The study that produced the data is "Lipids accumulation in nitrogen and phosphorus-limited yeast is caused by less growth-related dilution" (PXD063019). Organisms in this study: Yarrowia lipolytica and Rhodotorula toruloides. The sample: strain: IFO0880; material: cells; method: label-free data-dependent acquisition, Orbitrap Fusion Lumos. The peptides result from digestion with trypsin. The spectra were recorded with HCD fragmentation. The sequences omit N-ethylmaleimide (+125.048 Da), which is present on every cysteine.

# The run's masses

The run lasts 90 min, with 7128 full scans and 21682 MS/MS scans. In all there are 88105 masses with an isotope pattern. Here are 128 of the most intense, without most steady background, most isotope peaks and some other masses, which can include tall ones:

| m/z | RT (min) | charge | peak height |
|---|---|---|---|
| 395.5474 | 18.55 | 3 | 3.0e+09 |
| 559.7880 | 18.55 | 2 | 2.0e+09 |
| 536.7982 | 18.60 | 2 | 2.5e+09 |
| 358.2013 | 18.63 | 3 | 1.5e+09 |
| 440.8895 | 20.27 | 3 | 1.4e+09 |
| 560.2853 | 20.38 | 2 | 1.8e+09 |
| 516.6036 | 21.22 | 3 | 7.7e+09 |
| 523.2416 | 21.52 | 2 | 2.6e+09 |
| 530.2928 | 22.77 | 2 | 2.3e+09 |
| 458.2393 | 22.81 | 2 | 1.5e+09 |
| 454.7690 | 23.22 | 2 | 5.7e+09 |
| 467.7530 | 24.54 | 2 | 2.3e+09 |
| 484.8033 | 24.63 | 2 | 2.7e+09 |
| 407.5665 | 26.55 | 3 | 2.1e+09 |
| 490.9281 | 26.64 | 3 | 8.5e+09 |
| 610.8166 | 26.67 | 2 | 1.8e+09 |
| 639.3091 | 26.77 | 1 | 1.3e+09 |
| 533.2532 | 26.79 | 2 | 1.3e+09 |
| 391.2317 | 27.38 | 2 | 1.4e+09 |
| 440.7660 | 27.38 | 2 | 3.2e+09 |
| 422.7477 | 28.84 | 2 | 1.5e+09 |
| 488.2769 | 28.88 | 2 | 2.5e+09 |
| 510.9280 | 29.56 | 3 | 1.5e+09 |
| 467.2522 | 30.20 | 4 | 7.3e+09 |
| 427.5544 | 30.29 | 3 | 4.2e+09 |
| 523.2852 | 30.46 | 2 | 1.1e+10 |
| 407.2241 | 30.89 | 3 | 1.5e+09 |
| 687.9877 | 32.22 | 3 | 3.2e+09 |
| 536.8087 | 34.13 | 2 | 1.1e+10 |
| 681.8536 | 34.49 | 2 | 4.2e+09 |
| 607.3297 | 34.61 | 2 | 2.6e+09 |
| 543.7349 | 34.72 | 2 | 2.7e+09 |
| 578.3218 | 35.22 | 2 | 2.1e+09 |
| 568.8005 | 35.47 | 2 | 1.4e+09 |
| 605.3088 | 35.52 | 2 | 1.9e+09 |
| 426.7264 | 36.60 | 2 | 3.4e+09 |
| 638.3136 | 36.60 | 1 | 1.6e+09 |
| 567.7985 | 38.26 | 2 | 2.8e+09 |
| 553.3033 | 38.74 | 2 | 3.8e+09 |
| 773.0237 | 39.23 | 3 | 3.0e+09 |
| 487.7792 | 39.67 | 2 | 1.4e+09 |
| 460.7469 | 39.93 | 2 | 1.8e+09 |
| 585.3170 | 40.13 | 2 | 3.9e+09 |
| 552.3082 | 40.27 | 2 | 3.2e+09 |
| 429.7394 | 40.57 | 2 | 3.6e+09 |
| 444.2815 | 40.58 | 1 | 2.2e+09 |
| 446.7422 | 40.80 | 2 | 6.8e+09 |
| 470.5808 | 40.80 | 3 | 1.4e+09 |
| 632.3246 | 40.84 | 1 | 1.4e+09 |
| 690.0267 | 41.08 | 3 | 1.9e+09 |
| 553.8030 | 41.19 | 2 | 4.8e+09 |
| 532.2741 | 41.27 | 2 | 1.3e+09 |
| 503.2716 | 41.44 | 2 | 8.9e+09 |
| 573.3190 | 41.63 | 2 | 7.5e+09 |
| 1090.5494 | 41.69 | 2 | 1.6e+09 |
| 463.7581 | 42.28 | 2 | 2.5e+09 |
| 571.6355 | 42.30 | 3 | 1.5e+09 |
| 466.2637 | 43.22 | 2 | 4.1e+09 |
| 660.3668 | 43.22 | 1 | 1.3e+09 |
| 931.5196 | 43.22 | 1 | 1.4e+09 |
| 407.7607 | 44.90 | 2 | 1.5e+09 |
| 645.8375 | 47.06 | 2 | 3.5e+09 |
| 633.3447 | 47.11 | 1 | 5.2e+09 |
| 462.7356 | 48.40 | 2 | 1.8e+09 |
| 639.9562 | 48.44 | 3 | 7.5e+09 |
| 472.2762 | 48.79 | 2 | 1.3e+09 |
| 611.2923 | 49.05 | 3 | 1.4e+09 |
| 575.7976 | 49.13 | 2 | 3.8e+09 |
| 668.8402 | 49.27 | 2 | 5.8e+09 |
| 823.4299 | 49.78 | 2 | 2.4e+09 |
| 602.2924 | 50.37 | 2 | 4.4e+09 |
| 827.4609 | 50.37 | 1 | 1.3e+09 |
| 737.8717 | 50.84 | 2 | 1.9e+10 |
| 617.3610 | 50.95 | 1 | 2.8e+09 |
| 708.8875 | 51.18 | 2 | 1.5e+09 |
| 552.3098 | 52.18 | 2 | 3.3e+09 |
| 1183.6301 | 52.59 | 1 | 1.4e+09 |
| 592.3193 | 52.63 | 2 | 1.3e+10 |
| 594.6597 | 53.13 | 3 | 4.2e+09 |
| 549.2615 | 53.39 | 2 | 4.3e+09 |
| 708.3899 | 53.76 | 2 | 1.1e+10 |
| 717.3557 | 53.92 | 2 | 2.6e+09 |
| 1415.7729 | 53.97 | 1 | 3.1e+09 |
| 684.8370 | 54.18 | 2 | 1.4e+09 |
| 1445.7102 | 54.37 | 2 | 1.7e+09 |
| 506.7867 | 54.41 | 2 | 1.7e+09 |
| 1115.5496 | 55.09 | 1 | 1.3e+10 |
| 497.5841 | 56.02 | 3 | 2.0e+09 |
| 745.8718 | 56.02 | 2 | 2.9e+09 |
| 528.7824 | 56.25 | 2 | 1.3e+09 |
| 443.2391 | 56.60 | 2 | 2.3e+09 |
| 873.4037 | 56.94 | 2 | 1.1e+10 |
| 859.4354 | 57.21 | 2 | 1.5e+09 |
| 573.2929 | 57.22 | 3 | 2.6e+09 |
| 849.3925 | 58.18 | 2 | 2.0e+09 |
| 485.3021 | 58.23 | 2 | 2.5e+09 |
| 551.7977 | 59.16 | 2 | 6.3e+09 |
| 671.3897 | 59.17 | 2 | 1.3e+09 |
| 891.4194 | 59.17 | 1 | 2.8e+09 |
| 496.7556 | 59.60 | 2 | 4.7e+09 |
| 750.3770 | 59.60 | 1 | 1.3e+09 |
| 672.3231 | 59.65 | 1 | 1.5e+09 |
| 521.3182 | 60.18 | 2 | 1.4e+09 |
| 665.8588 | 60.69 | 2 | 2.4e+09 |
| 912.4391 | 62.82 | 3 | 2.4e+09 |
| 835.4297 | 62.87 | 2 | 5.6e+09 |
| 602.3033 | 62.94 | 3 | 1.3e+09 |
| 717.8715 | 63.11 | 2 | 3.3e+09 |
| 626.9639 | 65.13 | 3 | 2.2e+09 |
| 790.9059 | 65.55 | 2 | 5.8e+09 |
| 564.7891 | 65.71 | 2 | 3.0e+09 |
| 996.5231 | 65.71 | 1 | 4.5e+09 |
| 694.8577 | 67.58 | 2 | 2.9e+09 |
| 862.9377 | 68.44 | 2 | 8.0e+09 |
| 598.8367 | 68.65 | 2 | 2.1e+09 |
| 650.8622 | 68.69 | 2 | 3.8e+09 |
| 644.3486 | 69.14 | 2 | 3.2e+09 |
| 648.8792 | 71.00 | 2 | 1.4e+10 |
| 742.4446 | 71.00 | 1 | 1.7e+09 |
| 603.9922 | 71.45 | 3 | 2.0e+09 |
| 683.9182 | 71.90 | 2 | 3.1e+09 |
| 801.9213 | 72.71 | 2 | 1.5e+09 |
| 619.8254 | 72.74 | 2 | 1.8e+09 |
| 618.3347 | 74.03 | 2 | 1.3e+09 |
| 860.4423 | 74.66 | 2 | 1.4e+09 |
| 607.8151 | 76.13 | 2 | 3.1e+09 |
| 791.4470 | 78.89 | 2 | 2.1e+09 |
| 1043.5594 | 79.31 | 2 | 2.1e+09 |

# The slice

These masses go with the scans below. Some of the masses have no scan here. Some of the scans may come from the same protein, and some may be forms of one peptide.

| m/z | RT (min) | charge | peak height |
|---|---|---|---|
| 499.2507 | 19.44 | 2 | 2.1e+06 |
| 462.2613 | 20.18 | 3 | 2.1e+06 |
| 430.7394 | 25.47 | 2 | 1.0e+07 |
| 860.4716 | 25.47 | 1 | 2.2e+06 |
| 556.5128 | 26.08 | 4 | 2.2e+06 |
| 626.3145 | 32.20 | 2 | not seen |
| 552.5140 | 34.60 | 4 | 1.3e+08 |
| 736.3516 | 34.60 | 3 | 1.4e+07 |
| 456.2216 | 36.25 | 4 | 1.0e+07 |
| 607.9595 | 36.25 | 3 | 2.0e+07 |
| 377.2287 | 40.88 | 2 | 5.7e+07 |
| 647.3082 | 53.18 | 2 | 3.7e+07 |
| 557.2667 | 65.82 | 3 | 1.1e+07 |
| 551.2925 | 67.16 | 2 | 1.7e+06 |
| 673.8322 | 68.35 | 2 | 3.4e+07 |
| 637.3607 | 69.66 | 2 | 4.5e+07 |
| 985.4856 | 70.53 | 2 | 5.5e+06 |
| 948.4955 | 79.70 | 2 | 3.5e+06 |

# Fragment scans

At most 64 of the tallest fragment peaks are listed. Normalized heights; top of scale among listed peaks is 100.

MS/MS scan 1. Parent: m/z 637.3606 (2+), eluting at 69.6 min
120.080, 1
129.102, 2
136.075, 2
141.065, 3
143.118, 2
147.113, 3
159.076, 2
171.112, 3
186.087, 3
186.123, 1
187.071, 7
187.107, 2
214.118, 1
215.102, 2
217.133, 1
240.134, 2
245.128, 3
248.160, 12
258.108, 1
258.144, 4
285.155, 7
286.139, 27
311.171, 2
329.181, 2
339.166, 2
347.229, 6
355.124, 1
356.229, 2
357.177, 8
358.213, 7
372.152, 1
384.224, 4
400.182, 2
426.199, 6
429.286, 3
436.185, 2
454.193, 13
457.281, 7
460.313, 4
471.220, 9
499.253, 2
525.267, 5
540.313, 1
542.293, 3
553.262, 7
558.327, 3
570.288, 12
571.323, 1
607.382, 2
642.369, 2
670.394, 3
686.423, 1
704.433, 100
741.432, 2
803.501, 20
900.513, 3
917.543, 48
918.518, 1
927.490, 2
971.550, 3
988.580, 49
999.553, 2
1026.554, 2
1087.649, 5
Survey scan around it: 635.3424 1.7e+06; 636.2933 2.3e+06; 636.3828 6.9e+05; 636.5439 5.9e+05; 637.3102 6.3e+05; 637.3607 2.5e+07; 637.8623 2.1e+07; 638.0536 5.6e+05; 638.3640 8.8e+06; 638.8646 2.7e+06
Shortlist:
  ADVANVPFLVTK | 0.99
Assigned peaks: y6 = 704.433, y9 = 988.580, y8 = 917.543, b3 = 286.139, y7 = 803.501, b5-NH3 = 454.193, y2 = 248.160, b6 = 570.288, b5 = 471.220, b4 = 357.177, b6-NH3 = 553.262, internal-VPFL = 457.281, internal-VAN = 285.155, internal-PFL = 358.213, b2 = 187.071, y3 = 347.229, y10 = 1087.649, y4 = 460.313, a3 = 258.144, internal-VANV = 384.224, y9-NH3 = 971.550, internal-AN = 186.087, a6 = 542.293, internal-PFLVT = 558.327, y8-NH3 = 900.513, internal-VA = 171.112, y1 = 147.113, internal-PF = 245.128, internal-DVAN = 400.182, y5 = 607.382, a4 = 329.181, b4-H2O = 339.166, y1-H2O = 129.102, internal-NVP = 311.171, b10 = 1026.554, internal-DV-CO = 187.107, a2 = 159.076, internal-DV = 215.102, internal-VA-CO = 143.118, b9 = 927.490, internal-NV-CO = 186.123, y6-H2O = 686.423, internal-NV = 214.118, internal-PF-CO = 217.133, immonium F = 120.080

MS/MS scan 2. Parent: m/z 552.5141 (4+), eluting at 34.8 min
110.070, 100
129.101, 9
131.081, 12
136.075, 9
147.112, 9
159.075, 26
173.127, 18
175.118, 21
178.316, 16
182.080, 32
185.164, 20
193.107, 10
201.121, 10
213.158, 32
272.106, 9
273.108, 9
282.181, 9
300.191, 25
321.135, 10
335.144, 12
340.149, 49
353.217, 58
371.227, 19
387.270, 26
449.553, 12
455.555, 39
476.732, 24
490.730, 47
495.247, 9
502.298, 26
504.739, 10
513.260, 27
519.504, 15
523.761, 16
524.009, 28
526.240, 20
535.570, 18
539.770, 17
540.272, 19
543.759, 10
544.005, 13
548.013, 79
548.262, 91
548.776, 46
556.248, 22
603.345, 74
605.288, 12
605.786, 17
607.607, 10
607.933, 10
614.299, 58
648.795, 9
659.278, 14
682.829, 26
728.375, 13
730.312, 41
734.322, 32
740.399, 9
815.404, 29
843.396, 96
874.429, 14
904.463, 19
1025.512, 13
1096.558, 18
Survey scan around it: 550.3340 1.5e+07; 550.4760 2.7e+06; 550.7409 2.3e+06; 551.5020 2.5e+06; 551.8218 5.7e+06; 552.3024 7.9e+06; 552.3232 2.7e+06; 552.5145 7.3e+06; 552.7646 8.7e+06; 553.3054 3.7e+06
Shortlist:
  DDRGNTALHMAGGNGHTDIVR | 0.99
Assigned peaks: immonium H = 110.070, b8 = 843.396, precursor-NH3 4+ = 548.262, precursor-H2O 4+ = 548.013, y5 = 603.345, y12 2+ = 614.299, b9 2+ = 490.730, y11 2+ = 548.776, b7 = 730.312, y13 3+ = 455.555, internal-IV = 213.158, b15 2+ = 734.322, a8 = 815.404, y20 4+ isotope = 524.009, y10 2+ = 513.260, y3 = 387.270, y4 = 502.298, y13 2+ = 682.829, b10 2+ = 556.248, y1 = 175.118, internal-IV-CO = 185.164, y11-NH3 2+ = 540.272, y11 = 1096.558, b16 3+ = 535.570, y11-H2O 2+ = 539.770, y12-NH3 2+ = 605.786, y20 4+ = 523.761, b6 = 659.278, y10 = 1025.512, y12-H2O 2+ = 605.288, b6-H2O 2+ = 321.135, y6 = 740.399, b13 2+ = 648.795

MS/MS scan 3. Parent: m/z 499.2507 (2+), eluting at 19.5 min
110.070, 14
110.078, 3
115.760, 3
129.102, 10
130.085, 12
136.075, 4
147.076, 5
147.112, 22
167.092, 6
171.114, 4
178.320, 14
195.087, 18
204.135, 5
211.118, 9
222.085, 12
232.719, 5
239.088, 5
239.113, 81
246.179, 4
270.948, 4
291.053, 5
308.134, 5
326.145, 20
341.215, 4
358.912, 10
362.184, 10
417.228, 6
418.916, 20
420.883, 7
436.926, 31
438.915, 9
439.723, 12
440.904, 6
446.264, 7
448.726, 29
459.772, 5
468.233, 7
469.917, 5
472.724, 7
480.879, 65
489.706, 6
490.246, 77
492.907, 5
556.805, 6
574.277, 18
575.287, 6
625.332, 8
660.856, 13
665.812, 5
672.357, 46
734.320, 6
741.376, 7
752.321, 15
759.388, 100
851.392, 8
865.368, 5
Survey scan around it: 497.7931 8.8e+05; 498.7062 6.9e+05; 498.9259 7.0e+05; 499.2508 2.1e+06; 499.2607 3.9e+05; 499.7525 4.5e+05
Shortlist: no reliable match

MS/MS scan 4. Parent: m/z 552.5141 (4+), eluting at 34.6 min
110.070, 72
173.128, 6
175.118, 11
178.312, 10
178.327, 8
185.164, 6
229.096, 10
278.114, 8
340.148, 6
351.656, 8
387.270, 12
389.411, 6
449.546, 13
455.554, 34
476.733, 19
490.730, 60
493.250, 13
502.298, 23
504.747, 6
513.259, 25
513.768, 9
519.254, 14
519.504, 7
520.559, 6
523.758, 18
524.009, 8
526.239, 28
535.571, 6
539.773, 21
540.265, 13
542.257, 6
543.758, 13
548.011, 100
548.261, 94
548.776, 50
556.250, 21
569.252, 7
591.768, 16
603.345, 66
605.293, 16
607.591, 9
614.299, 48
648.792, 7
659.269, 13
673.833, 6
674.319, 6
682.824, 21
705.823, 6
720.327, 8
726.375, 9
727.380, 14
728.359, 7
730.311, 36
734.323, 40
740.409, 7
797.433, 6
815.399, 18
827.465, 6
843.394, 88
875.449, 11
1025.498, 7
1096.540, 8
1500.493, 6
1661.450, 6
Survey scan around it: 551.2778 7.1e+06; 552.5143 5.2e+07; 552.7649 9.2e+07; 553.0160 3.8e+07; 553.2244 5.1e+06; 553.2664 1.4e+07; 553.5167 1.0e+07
The same precursor as scan 2 and at about the same time. Shared peaks include that scan's y10, y10 2+, y11, y11 2+, y12 2+, y13 2+, y13 3+ and y20 4+.
Shortlist:
  DDRGNTALHMAGGNGHTDIVR | 0.99
Assigned peaks: precursor-H2O 4+ = 548.011, precursor-NH3 4+ = 548.261, b8 = 843.394, immonium H = 110.070, y5 = 603.345, b9 2+ = 490.730, y11 2+ = 548.776, y12 2+ = 614.299, b15 2+ = 734.323, b7 = 730.311, y13 3+ = 455.554, y10 2+ = 513.259, y4 = 502.298, y11-H2O 2+ = 539.773, b10 2+ = 556.250, y13 2+ = 682.824, a8 = 815.399, y20 4+ = 523.758, b11 2+ = 591.768, y12-H2O 2+ = 605.293, b6 = 659.269, y14 3+ = 493.250, y11-NH3 2+ = 540.265, y3 = 387.270, y1 = 175.118, b18 3+ = 607.591, y20 4+ isotope = 524.009, y11 = 1096.540, b17 3+ = 569.252, b13 2+ = 648.792, y10 = 1025.498, y6 = 740.409, b16 3+ = 535.571, y10-NH3 2+ = 504.747, y7 = 797.433, y13-NH3 2+ = 674.319

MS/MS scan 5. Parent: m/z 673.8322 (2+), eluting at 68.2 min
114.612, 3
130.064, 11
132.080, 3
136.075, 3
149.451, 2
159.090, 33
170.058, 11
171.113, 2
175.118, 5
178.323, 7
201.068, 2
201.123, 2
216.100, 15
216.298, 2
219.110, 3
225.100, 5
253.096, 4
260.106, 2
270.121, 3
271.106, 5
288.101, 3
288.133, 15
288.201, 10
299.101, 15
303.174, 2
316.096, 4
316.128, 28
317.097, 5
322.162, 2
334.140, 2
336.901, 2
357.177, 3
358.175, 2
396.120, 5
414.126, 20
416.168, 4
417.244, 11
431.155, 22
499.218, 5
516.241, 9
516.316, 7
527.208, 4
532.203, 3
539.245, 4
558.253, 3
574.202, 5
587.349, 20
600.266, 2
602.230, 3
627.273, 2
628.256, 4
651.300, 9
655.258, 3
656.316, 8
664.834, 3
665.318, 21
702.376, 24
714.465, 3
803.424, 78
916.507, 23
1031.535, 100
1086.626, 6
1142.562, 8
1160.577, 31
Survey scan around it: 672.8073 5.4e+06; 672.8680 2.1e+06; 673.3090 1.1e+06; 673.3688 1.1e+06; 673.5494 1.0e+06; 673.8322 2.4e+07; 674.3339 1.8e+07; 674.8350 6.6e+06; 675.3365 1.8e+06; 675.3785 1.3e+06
Shortlist:
  WEDITDAVELR | 0.99
Assigned peaks: y9 = 1031.535, y7 = 803.424, immonium W = 159.090, y10 = 1160.577, b2 = 316.128, y6 = 702.376, y8 = 916.507, b3 = 431.155, precursor-NH3 2+ = 665.318, y5 = 587.349, a2 = 288.133, y3 = 417.244, y2 = 288.201, y10-H2O = 1142.562, y4 = 516.316, y1 = 175.118, b5-H2O = 627.273, internal-AV = 171.113

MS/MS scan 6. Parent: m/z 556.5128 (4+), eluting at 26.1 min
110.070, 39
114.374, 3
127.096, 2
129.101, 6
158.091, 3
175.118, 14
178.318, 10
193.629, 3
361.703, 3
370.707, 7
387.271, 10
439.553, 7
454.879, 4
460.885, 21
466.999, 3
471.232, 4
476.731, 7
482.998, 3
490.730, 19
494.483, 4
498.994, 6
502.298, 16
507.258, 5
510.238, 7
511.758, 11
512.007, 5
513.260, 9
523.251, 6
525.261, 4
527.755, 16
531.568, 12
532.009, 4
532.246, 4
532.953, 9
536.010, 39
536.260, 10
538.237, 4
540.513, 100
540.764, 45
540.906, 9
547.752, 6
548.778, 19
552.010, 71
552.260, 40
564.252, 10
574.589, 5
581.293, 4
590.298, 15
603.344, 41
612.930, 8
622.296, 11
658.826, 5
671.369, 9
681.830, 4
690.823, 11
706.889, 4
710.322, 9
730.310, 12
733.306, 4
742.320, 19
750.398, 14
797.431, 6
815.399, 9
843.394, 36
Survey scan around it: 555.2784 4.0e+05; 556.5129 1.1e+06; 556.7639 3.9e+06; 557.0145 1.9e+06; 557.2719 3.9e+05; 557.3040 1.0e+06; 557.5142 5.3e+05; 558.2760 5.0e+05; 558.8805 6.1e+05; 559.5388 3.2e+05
Compared with scan 2, this peptide measures about 15.99 Da heavier. Recurring here: scan 2's b8, b9 2+, y1, y3, y4, y5, y10 2+ and y11 2+. Shifted by that mass, divided by the ion's charge: scan 2's b10 2+ to 564.252, b15 2+ to 742.320, b16 3+ to 540.906, y12 2+ to 622.296, y13 2+ to 690.823.
Shortlist:
  DDRGNTALHM(ox)AGGNGHTDIVR | 0.99
Assigned peaks: precursor-CH4SO 4+ = 540.513, precursor-H2O 4+ = 552.010, precursor-CH4SO 4+ isotope = 540.764, y5 = 603.344, precursor-NH3 4+ = 552.260, immonium H = 110.070, b8 = 843.394, y13 3+ = 460.885, b15 2+ = 742.320, b9 2+ = 490.730, y11 2+ = 548.778, y4 = 502.298, y20 4+ = 527.755, y12-CH4SO 2+ = 590.298, y1 = 175.118, b7 = 730.310, y13 2+ = 690.823, y12 2+ = 622.296, y3 = 387.271, b10 2+ = 564.252, y10 2+ = 513.260, a8 = 815.399, b16 3+ = 540.906, b18 3+ = 612.930, y6 2+ = 370.707, y7 = 797.431, y13-CH4SO 2+ = 658.826, b17 3+ = 574.589, b15-H2O 2+ = 733.306, y13-H2O 2+ = 681.830, y6-H2O 2+ = 361.703, y1-NH3 = 158.091

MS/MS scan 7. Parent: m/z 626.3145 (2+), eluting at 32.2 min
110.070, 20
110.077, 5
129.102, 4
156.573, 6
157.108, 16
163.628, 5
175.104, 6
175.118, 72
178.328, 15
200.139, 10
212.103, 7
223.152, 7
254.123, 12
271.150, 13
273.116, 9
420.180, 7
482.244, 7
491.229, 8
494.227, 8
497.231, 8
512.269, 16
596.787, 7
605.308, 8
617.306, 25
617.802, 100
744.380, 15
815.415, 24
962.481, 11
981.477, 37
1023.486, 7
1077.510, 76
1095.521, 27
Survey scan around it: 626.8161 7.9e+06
Shortlist:
  RNPNYVAFDR | 0.99
Assigned peaks: precursor-NH3 2+ = 617.802, b9 = 1077.510, y1 = 175.118, y8 = 981.477, y9 = 1095.521, precursor-H2O 2+ = 617.306, b7 = 815.415, y1-H2O = 157.108, b6 = 744.380, b2 = 271.150, b2-NH3 = 254.123, b8 = 962.481, y2-NH3 = 273.116, y4-NH3 = 491.229, internal-NP = 212.103, b4 = 482.244

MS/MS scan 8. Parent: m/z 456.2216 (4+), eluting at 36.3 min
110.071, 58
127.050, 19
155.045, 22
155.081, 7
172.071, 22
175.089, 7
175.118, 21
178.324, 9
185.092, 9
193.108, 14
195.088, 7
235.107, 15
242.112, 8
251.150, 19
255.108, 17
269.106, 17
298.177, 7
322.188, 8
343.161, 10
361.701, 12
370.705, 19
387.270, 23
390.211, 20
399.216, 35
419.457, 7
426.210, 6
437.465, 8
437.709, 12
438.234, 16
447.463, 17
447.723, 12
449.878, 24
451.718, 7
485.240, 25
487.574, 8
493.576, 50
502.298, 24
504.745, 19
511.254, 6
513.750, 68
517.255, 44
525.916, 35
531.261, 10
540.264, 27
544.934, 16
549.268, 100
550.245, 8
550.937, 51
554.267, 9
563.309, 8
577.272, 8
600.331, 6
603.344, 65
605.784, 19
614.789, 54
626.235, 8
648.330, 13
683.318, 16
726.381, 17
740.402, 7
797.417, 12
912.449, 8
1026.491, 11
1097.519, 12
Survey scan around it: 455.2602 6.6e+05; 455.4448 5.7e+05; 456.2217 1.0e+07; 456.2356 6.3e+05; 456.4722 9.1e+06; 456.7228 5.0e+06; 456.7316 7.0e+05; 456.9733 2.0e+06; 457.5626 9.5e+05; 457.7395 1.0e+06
Relative to scan 2, the neutral mass is about 385.17 Da lighter. The peaks in common include scan 2's y1, y3, y4, y5 and y6.
Shortlist:
  GNTALHMAGGN(deam)GHTDIVR | 0.99
Assigned peaks: y11 2+ = 549.268, y10 2+ = 513.750, y5 = 603.344, immonium H = 110.071, y12 2+ = 614.789, y16 3+ = 550.937, y14 3+ = 493.576, y15 3+ = 517.255, y7 2+ = 399.216, y11-H2O 2+ = 540.264, y9 2+ = 485.240, y4 = 502.298, y3 = 387.270, b2 = 172.071, b2-NH3 = 155.045, y1 = 175.118, y7-H2O 2+ = 390.211, internal-LH = 251.150, y12-H2O 2+ = 605.784, y10-H2O 2+ = 504.745, y6 2+ = 370.705, b3-H2O = 255.108, internal-HM = 269.106, y13 2+ = 683.318, y8-H2O 2+ = 447.723, y7 = 797.417, y6-H2O 2+ = 361.701, y10 = 1026.491, b6-NH3 = 577.272, internal-ALH = 322.188, y8 = 912.449, precursor-H2O 4+ = 451.718, internal-GH = 195.088, y6 = 740.402

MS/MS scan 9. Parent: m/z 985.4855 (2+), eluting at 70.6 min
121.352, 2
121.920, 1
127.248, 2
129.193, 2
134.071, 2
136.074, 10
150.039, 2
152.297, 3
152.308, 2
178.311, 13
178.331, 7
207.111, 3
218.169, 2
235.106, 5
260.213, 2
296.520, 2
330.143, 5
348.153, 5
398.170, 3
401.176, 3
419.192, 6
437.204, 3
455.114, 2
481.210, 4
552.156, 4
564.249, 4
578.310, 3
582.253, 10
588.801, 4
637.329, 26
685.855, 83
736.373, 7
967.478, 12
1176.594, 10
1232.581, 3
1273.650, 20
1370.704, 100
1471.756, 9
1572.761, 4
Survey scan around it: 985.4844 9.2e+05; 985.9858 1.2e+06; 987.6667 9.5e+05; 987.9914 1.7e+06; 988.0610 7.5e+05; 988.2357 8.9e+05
Shortlist:
  YAYTTPPPESALTAFANR | 0.90
Assigned peaks: y13 = 1370.704, y13 2+ = 685.855, y12 2+ = 637.329, y12 = 1273.650, b5-H2O = 582.253, immonium Y = 136.074, y11 = 1176.594, y14 = 1471.756, y14 2+ = 736.373, b2 = 235.106, y11 2+ = 588.801, b4-H2O = 481.210, b3 = 398.170, a2 = 207.111, y5 = 578.310, internal-AYTT = 437.204

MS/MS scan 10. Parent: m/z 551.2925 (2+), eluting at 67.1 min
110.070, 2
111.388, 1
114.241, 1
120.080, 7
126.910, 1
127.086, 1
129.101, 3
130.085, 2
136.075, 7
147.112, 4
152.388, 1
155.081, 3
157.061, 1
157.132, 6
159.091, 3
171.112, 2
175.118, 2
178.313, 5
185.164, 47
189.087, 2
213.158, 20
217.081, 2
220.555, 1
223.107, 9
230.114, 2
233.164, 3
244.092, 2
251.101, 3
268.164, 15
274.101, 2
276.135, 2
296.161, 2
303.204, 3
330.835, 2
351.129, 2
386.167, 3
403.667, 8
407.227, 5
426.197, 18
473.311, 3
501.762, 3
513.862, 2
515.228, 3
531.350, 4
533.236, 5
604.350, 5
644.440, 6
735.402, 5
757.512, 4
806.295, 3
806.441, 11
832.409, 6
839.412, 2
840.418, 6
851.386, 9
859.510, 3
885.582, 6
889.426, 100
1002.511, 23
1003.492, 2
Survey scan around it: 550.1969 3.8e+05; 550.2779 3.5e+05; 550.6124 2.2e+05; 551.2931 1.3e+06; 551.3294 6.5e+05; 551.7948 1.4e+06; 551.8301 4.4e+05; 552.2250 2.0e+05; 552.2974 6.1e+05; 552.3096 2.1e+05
Shortlist:
  VLGCMGLGVK | 0.99
Assigned peaks: y8 = 889.426, a2 = 185.164, y9 = 1002.511, b2 = 213.158, y7 = 832.409, y6 = 604.350, y1 = 147.112, y3 = 303.204, y1-H2O = 129.101, y5 = 473.311, y9 2+ = 501.762, y1-NH3 = 130.085, internal-LG = 171.112

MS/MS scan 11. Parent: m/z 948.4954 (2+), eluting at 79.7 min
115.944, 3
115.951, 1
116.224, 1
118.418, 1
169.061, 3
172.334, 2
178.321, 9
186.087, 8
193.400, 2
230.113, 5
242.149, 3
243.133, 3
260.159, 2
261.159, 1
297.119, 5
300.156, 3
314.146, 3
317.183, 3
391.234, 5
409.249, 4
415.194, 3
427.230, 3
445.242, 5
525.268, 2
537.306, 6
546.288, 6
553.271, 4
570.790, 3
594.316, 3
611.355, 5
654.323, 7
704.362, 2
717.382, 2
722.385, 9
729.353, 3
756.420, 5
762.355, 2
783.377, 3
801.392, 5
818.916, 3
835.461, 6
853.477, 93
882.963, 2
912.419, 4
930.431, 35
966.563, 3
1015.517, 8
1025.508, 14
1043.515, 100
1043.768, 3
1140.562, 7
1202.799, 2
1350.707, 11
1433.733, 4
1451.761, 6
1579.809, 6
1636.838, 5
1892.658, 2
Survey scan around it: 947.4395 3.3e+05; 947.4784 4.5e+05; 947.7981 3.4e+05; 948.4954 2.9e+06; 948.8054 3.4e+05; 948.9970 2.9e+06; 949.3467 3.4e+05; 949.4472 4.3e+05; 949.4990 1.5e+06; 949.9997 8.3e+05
Shortlist:
  SVQTHTFELPPLTQGQL | 0.99
Assigned peaks: b9 = 1043.515, y8 = 853.477, b8 = 930.431, b9-H2O = 1025.508, b12 = 1350.707, a9 = 1015.517, internal-QG = 186.087, b10 = 1140.562, b6 = 654.323, b14 = 1579.809, y5 = 546.288, internal-PPLTQ = 537.306, y8-H2O = 835.461, b13 = 1451.761, internal-QT = 230.113, y7 = 756.420, b7 = 801.392, b15 = 1636.838, y4 = 445.242, b8-H2O = 912.419, b13-H2O = 1433.733, b5 = 553.271, internal-TQGQ = 415.194, internal-QGQ = 314.146, y3 = 317.183, y9 = 966.563, b10 2+ = 570.790, y2-H2O = 242.149, b7-H2O = 783.377, b15 2+ = 818.916, y3-NH3 = 300.156, y2-NH3 = 243.133, y4-H2O = 427.230, b16 2+ = 882.963, b13-H2O 2+ = 717.382, y2 = 260.159

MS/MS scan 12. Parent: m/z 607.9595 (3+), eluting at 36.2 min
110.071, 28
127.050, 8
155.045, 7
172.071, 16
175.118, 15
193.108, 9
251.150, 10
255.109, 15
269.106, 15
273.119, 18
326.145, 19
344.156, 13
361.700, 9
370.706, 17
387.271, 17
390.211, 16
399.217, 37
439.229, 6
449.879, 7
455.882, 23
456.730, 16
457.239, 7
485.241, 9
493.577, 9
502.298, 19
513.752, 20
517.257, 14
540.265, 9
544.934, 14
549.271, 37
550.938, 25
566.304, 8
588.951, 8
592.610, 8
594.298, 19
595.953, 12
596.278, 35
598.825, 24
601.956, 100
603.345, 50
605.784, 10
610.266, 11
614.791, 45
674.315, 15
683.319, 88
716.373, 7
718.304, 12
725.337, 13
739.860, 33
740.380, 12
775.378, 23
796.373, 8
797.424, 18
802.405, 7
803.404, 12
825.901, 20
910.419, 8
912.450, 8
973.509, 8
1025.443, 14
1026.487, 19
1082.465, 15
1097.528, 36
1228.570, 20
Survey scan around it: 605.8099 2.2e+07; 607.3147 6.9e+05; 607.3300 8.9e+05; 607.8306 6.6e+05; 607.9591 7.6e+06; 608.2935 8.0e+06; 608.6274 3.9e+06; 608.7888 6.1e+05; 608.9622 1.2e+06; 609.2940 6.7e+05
The same neutral mass as scan 8, at another charge and at about the same time. Shared peaks include scan 8's y9 2+, y10, y10 2+, y11 2+, y12 2+, y13 2+, y15 3+ and y16 3+.
Shortlist:
  GNTALHMAGGN(deam)GHTDIVR | 0.99
Assigned peaks: precursor-H2O 3+ = 601.956, y13 2+ = 683.319, y5 = 603.345, y12 2+ = 614.791, y11 2+ = 549.271, y7 2+ = 399.217, y11 = 1097.528, y14 2+ = 739.860, immonium H = 110.071, y16 3+ = 550.938, y15 2+ = 775.378, y10 2+ = 513.752, y16 2+ = 825.901, y12 = 1228.570, b6 = 594.298, y4 = 502.298, b4-H2O = 326.145, y10 = 1026.487, y7 = 797.424, b3 = 273.119, y3 = 387.271, y6 2+ = 370.706, y8 2+ = 456.730, y7-H2O 2+ = 390.211, b2 = 172.071, y1 = 175.118, y13-H2O 2+ = 674.315, b3-H2O = 255.109, internal-HM = 269.106, b12 = 1082.465, y15 3+ = 517.257, b11 = 1025.443, b7 = 725.337, b4 = 344.156, b15 2+ = 718.304, b13 2+ = 610.266, y12-H2O 2+ = 605.784, internal-LH = 251.150, y6-H2O 2+ = 361.700, y11-H2O 2+ = 540.265, y9 2+ = 485.241, y8 = 912.450, a6 = 566.304, b8 = 796.373, y17 3+ = 588.951, b10 = 910.419, b2-NH3 = 155.045, b5 = 457.239, b5-H2O = 439.229

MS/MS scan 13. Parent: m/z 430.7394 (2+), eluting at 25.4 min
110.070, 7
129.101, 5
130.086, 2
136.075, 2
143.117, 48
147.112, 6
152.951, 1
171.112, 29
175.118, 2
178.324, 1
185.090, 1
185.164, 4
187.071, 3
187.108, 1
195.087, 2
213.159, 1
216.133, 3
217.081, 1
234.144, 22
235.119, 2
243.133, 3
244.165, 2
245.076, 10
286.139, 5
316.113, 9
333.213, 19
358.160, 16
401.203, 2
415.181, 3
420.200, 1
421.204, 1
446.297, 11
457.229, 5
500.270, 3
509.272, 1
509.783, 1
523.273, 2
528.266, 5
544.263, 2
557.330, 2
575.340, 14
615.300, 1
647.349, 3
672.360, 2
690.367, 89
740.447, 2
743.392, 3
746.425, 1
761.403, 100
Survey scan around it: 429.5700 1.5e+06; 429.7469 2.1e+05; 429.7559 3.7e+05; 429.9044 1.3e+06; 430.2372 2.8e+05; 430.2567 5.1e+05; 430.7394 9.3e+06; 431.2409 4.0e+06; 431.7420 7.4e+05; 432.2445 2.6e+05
Shortlist:
  VADEIVSK | 0.99
Assigned peaks: y7 = 761.403, y6 = 690.367, a2 = 143.117, b2 = 171.112, y2 = 234.144, y3 = 333.213, internal-DEI = 358.160, y5 = 575.340, y4 = 446.297, internal-DE = 245.076, internal-ADE = 316.113, y1 = 147.112, internal-DEIV = 457.229, b5 = 528.266, b3 = 286.139, y1-H2O = 129.101, internal-IV-CO = 185.164, y7-H2O = 743.392, y2-H2O = 216.133, internal-AD = 187.071, a5 = 500.270, internal-EI = 243.133, b4 = 415.181, y1-NH3 = 130.086, y6-H2O = 672.360, y5-H2O = 557.330, internal-DE-CO = 217.081, internal-VS = 187.108, internal-IV = 213.159

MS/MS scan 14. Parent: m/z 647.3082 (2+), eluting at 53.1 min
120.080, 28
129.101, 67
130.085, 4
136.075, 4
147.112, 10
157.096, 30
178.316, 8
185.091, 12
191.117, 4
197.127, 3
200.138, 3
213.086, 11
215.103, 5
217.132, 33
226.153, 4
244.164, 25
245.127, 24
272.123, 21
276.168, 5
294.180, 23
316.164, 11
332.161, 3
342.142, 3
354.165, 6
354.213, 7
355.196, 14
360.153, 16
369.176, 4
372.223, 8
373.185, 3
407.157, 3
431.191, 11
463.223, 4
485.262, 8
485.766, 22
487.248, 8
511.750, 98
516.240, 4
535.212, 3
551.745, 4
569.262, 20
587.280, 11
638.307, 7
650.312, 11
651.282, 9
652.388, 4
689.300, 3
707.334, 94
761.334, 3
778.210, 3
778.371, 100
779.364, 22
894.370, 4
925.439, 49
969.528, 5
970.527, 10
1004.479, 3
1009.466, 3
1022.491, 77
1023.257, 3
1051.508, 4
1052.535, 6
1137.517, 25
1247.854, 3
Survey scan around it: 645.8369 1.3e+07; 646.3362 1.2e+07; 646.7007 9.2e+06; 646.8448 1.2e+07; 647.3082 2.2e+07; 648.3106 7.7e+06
Shortlist:
  GVDPFAGYDQPK | 0.99
Assigned peaks: y7 = 778.371, y9 2+ = 511.750, y6 = 707.334, y9 = 1022.491, a2 = 129.101, y8 = 925.439, internal-PF-CO = 217.132, b2 = 157.096, immonium F = 120.080, y2 = 244.164, y10 = 1137.517, internal-PF = 245.127, b3 = 272.123, y10 2+ = 569.262, internal-DPF = 360.153, y3-NH3 = 355.196, internal-DP-CO = 185.091, internal-DP = 213.086, y5 = 650.312, internal-DPFA = 431.191, internal-PFA = 316.164, b6 = 587.280, y1 = 147.112, y4 = 487.248, y3 = 372.223, precursor-H2O 2+ = 638.307, y3-H2O = 354.213, internal-VD = 215.103, y1-NH3 = 130.085, immonium Y = 136.075, y2-H2O = 226.153, y8 2+ = 463.223, b4 = 369.176, b5 = 516.240, internal-PFAG = 373.185, internal-YDQ = 407.157, y9-H2O = 1004.479

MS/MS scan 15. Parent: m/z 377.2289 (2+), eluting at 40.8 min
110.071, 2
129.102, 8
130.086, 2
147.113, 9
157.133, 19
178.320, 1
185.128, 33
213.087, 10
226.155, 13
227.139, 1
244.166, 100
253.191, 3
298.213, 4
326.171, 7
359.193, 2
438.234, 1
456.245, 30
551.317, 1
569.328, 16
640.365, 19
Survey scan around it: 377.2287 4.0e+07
Shortlist:
  IAIPDPK | 0.98
Assigned peaks: y2 = 244.166, b2 = 185.128, y4 = 456.245, a2 = 157.133, y6 = 640.365, y5 = 569.328, y2-H2O = 226.155, internal-PD = 213.087, y1 = 147.113, y1-H2O = 129.102, internal-IPD = 326.171, b3 = 298.213, y1-NH3 = 130.086, y3 = 359.193, y4-H2O = 438.234, y2-NH3 = 227.139, y5-H2O = 551.317

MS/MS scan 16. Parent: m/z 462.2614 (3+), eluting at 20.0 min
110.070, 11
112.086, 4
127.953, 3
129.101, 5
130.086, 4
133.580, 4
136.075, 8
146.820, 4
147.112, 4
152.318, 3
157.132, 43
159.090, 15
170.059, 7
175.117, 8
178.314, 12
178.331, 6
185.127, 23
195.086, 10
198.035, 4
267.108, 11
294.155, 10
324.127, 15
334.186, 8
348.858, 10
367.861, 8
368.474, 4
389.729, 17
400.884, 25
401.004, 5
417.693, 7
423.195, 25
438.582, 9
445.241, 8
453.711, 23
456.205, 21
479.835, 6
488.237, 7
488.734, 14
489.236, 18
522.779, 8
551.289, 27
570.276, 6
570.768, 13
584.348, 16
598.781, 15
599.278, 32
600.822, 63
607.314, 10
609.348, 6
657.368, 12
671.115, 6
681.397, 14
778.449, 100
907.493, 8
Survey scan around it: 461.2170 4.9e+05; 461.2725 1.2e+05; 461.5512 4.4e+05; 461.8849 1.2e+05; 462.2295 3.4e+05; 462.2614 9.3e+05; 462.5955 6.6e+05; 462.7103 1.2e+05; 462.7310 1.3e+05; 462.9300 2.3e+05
Shortlist:
  ALVGHEPPPRPSK | 0.99
Assigned peaks: y7 = 778.449, y11 2+ = 600.822, a2 = 157.132, y10 2+ = 551.289, y11 3+ = 400.884, internal-VGHE = 423.195, b2 = 185.127, y7 2+ = 389.729, y5 = 584.348, internal-GHE = 324.127, y6 = 681.397, y12 2+ = 657.368, immonium H = 110.070, internal-HE = 267.108, internal-GH = 195.086, internal-VGH = 294.155, b6 = 607.314, y12 3+ = 438.582, y10 3+ = 367.861, y9 2+ = 522.779, y8 = 907.493, y8-H2O 2+ = 445.241, y1-H2O = 129.101, y1-NH3 = 130.086, y1 = 147.112, immonium R-NH3 = 112.086

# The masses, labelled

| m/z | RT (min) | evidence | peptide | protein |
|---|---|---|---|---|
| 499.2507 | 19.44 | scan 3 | unlabelled | - |
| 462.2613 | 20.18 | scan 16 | ALVGHEPPPRPSK | Large ribosomal subunit protein mL44 (A0A0K3CD55) |
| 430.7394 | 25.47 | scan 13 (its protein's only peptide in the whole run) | VADEIVSK | Short-chain dehydrogenase/reductase SDR family protein (A0A0K3CCB9) (rests on one peptide) |
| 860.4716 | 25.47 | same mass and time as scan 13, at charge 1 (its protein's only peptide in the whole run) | VADEIVSK | Short-chain dehydrogenase/reductase SDR family protein (A0A0K3CCB9) (rests on one peptide) |
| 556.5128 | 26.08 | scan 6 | DDRGNTALHM(ox)AGGNGHTDIVR | RHTO0S21e01398g1_1 (A0A061BFY9) |
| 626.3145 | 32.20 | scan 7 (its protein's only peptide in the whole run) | RNPNYVAFDR | BY PROTMAP: gi|472588711|gb|EMS26183.1| zinc finger, RING-type protein [Rhodosporidium toruloides NP11] gi|647396501|emb|CDR38769.1| RHTO0S03e13036g1_1 [Rhodosporidium toruloides] (A0A0K3CNW0) (rests on one peptide) |
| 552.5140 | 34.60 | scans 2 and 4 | DDRGNTALHMAGGNGHTDIVR | RHTO0S21e01398g1_1 (A0A061BFY9) |
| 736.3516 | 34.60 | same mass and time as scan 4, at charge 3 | DDRGNTALHMAGGNGHTDIVR | RHTO0S21e01398g1_1 (A0A061BFY9) |
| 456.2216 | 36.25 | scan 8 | GNTALHMAGGN(deam)GHTDIVR | RHTO0S21e01398g1_1 (A0A061BFY9) |
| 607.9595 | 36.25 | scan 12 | GNTALHMAGGN(deam)GHTDIVR | RHTO0S21e01398g1_1 (A0A061BFY9) |
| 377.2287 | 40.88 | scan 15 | IAIPDPK | Large ribosomal subunit protein mL44 (A0A0K3CD55) |
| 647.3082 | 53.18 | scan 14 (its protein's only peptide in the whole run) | GVDPFAGYDQPK | Exosome complex protein (A0A2T0ABG2) (rests on one peptide) |
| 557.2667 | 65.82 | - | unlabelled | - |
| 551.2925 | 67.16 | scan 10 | VLGCMGLGVK | RHTO0S21e01398g1_1 (A0A061BFY9) |
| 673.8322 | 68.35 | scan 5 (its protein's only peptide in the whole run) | WEDITDAVELR | RING-type E3 ubiquitin transferase (A0A0K3CQK8) (rests on one peptide) |
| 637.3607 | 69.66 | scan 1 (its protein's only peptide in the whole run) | ADVANVPFLVTK | BY PROTMAP: gi|472586976|gb|EMS24475.1| GTPase inhibitor [Rhodosporidium toruloides NP11] gi|647394840|emb|CDR36074.1| RHTO0S01e13674g1_1 [Rhodosporidium toruloides] (A0A0K3CDP6) (rests on one peptide) |
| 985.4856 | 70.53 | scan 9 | YAYTTPPPESALTAFANR | Large ribosomal subunit protein mL44 (A0A0K3CD55) |
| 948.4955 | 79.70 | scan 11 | SVQTHTFELPPLTQGQL | Large ribosomal subunit protein mL44 (A0A0K3CD55) |

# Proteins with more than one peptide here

- Scans 2, 4, 6, 8, 10 and 12: 3 peptides of RHTO0S21e01398g1_1 (RHTO0S_21e01398g, A0A061BFY9). These scans cover residues 49-69 and 161-170 of its 219 residues.
- Scans 9, 11, 15 and 16: 4 peptides of Large ribosomal subunit protein mL44 (FGENESH: predicted gene_4.149, A0A0K3CD55). These scans cover residues 110-126, 130-154 and 283-295 of its 510 residues.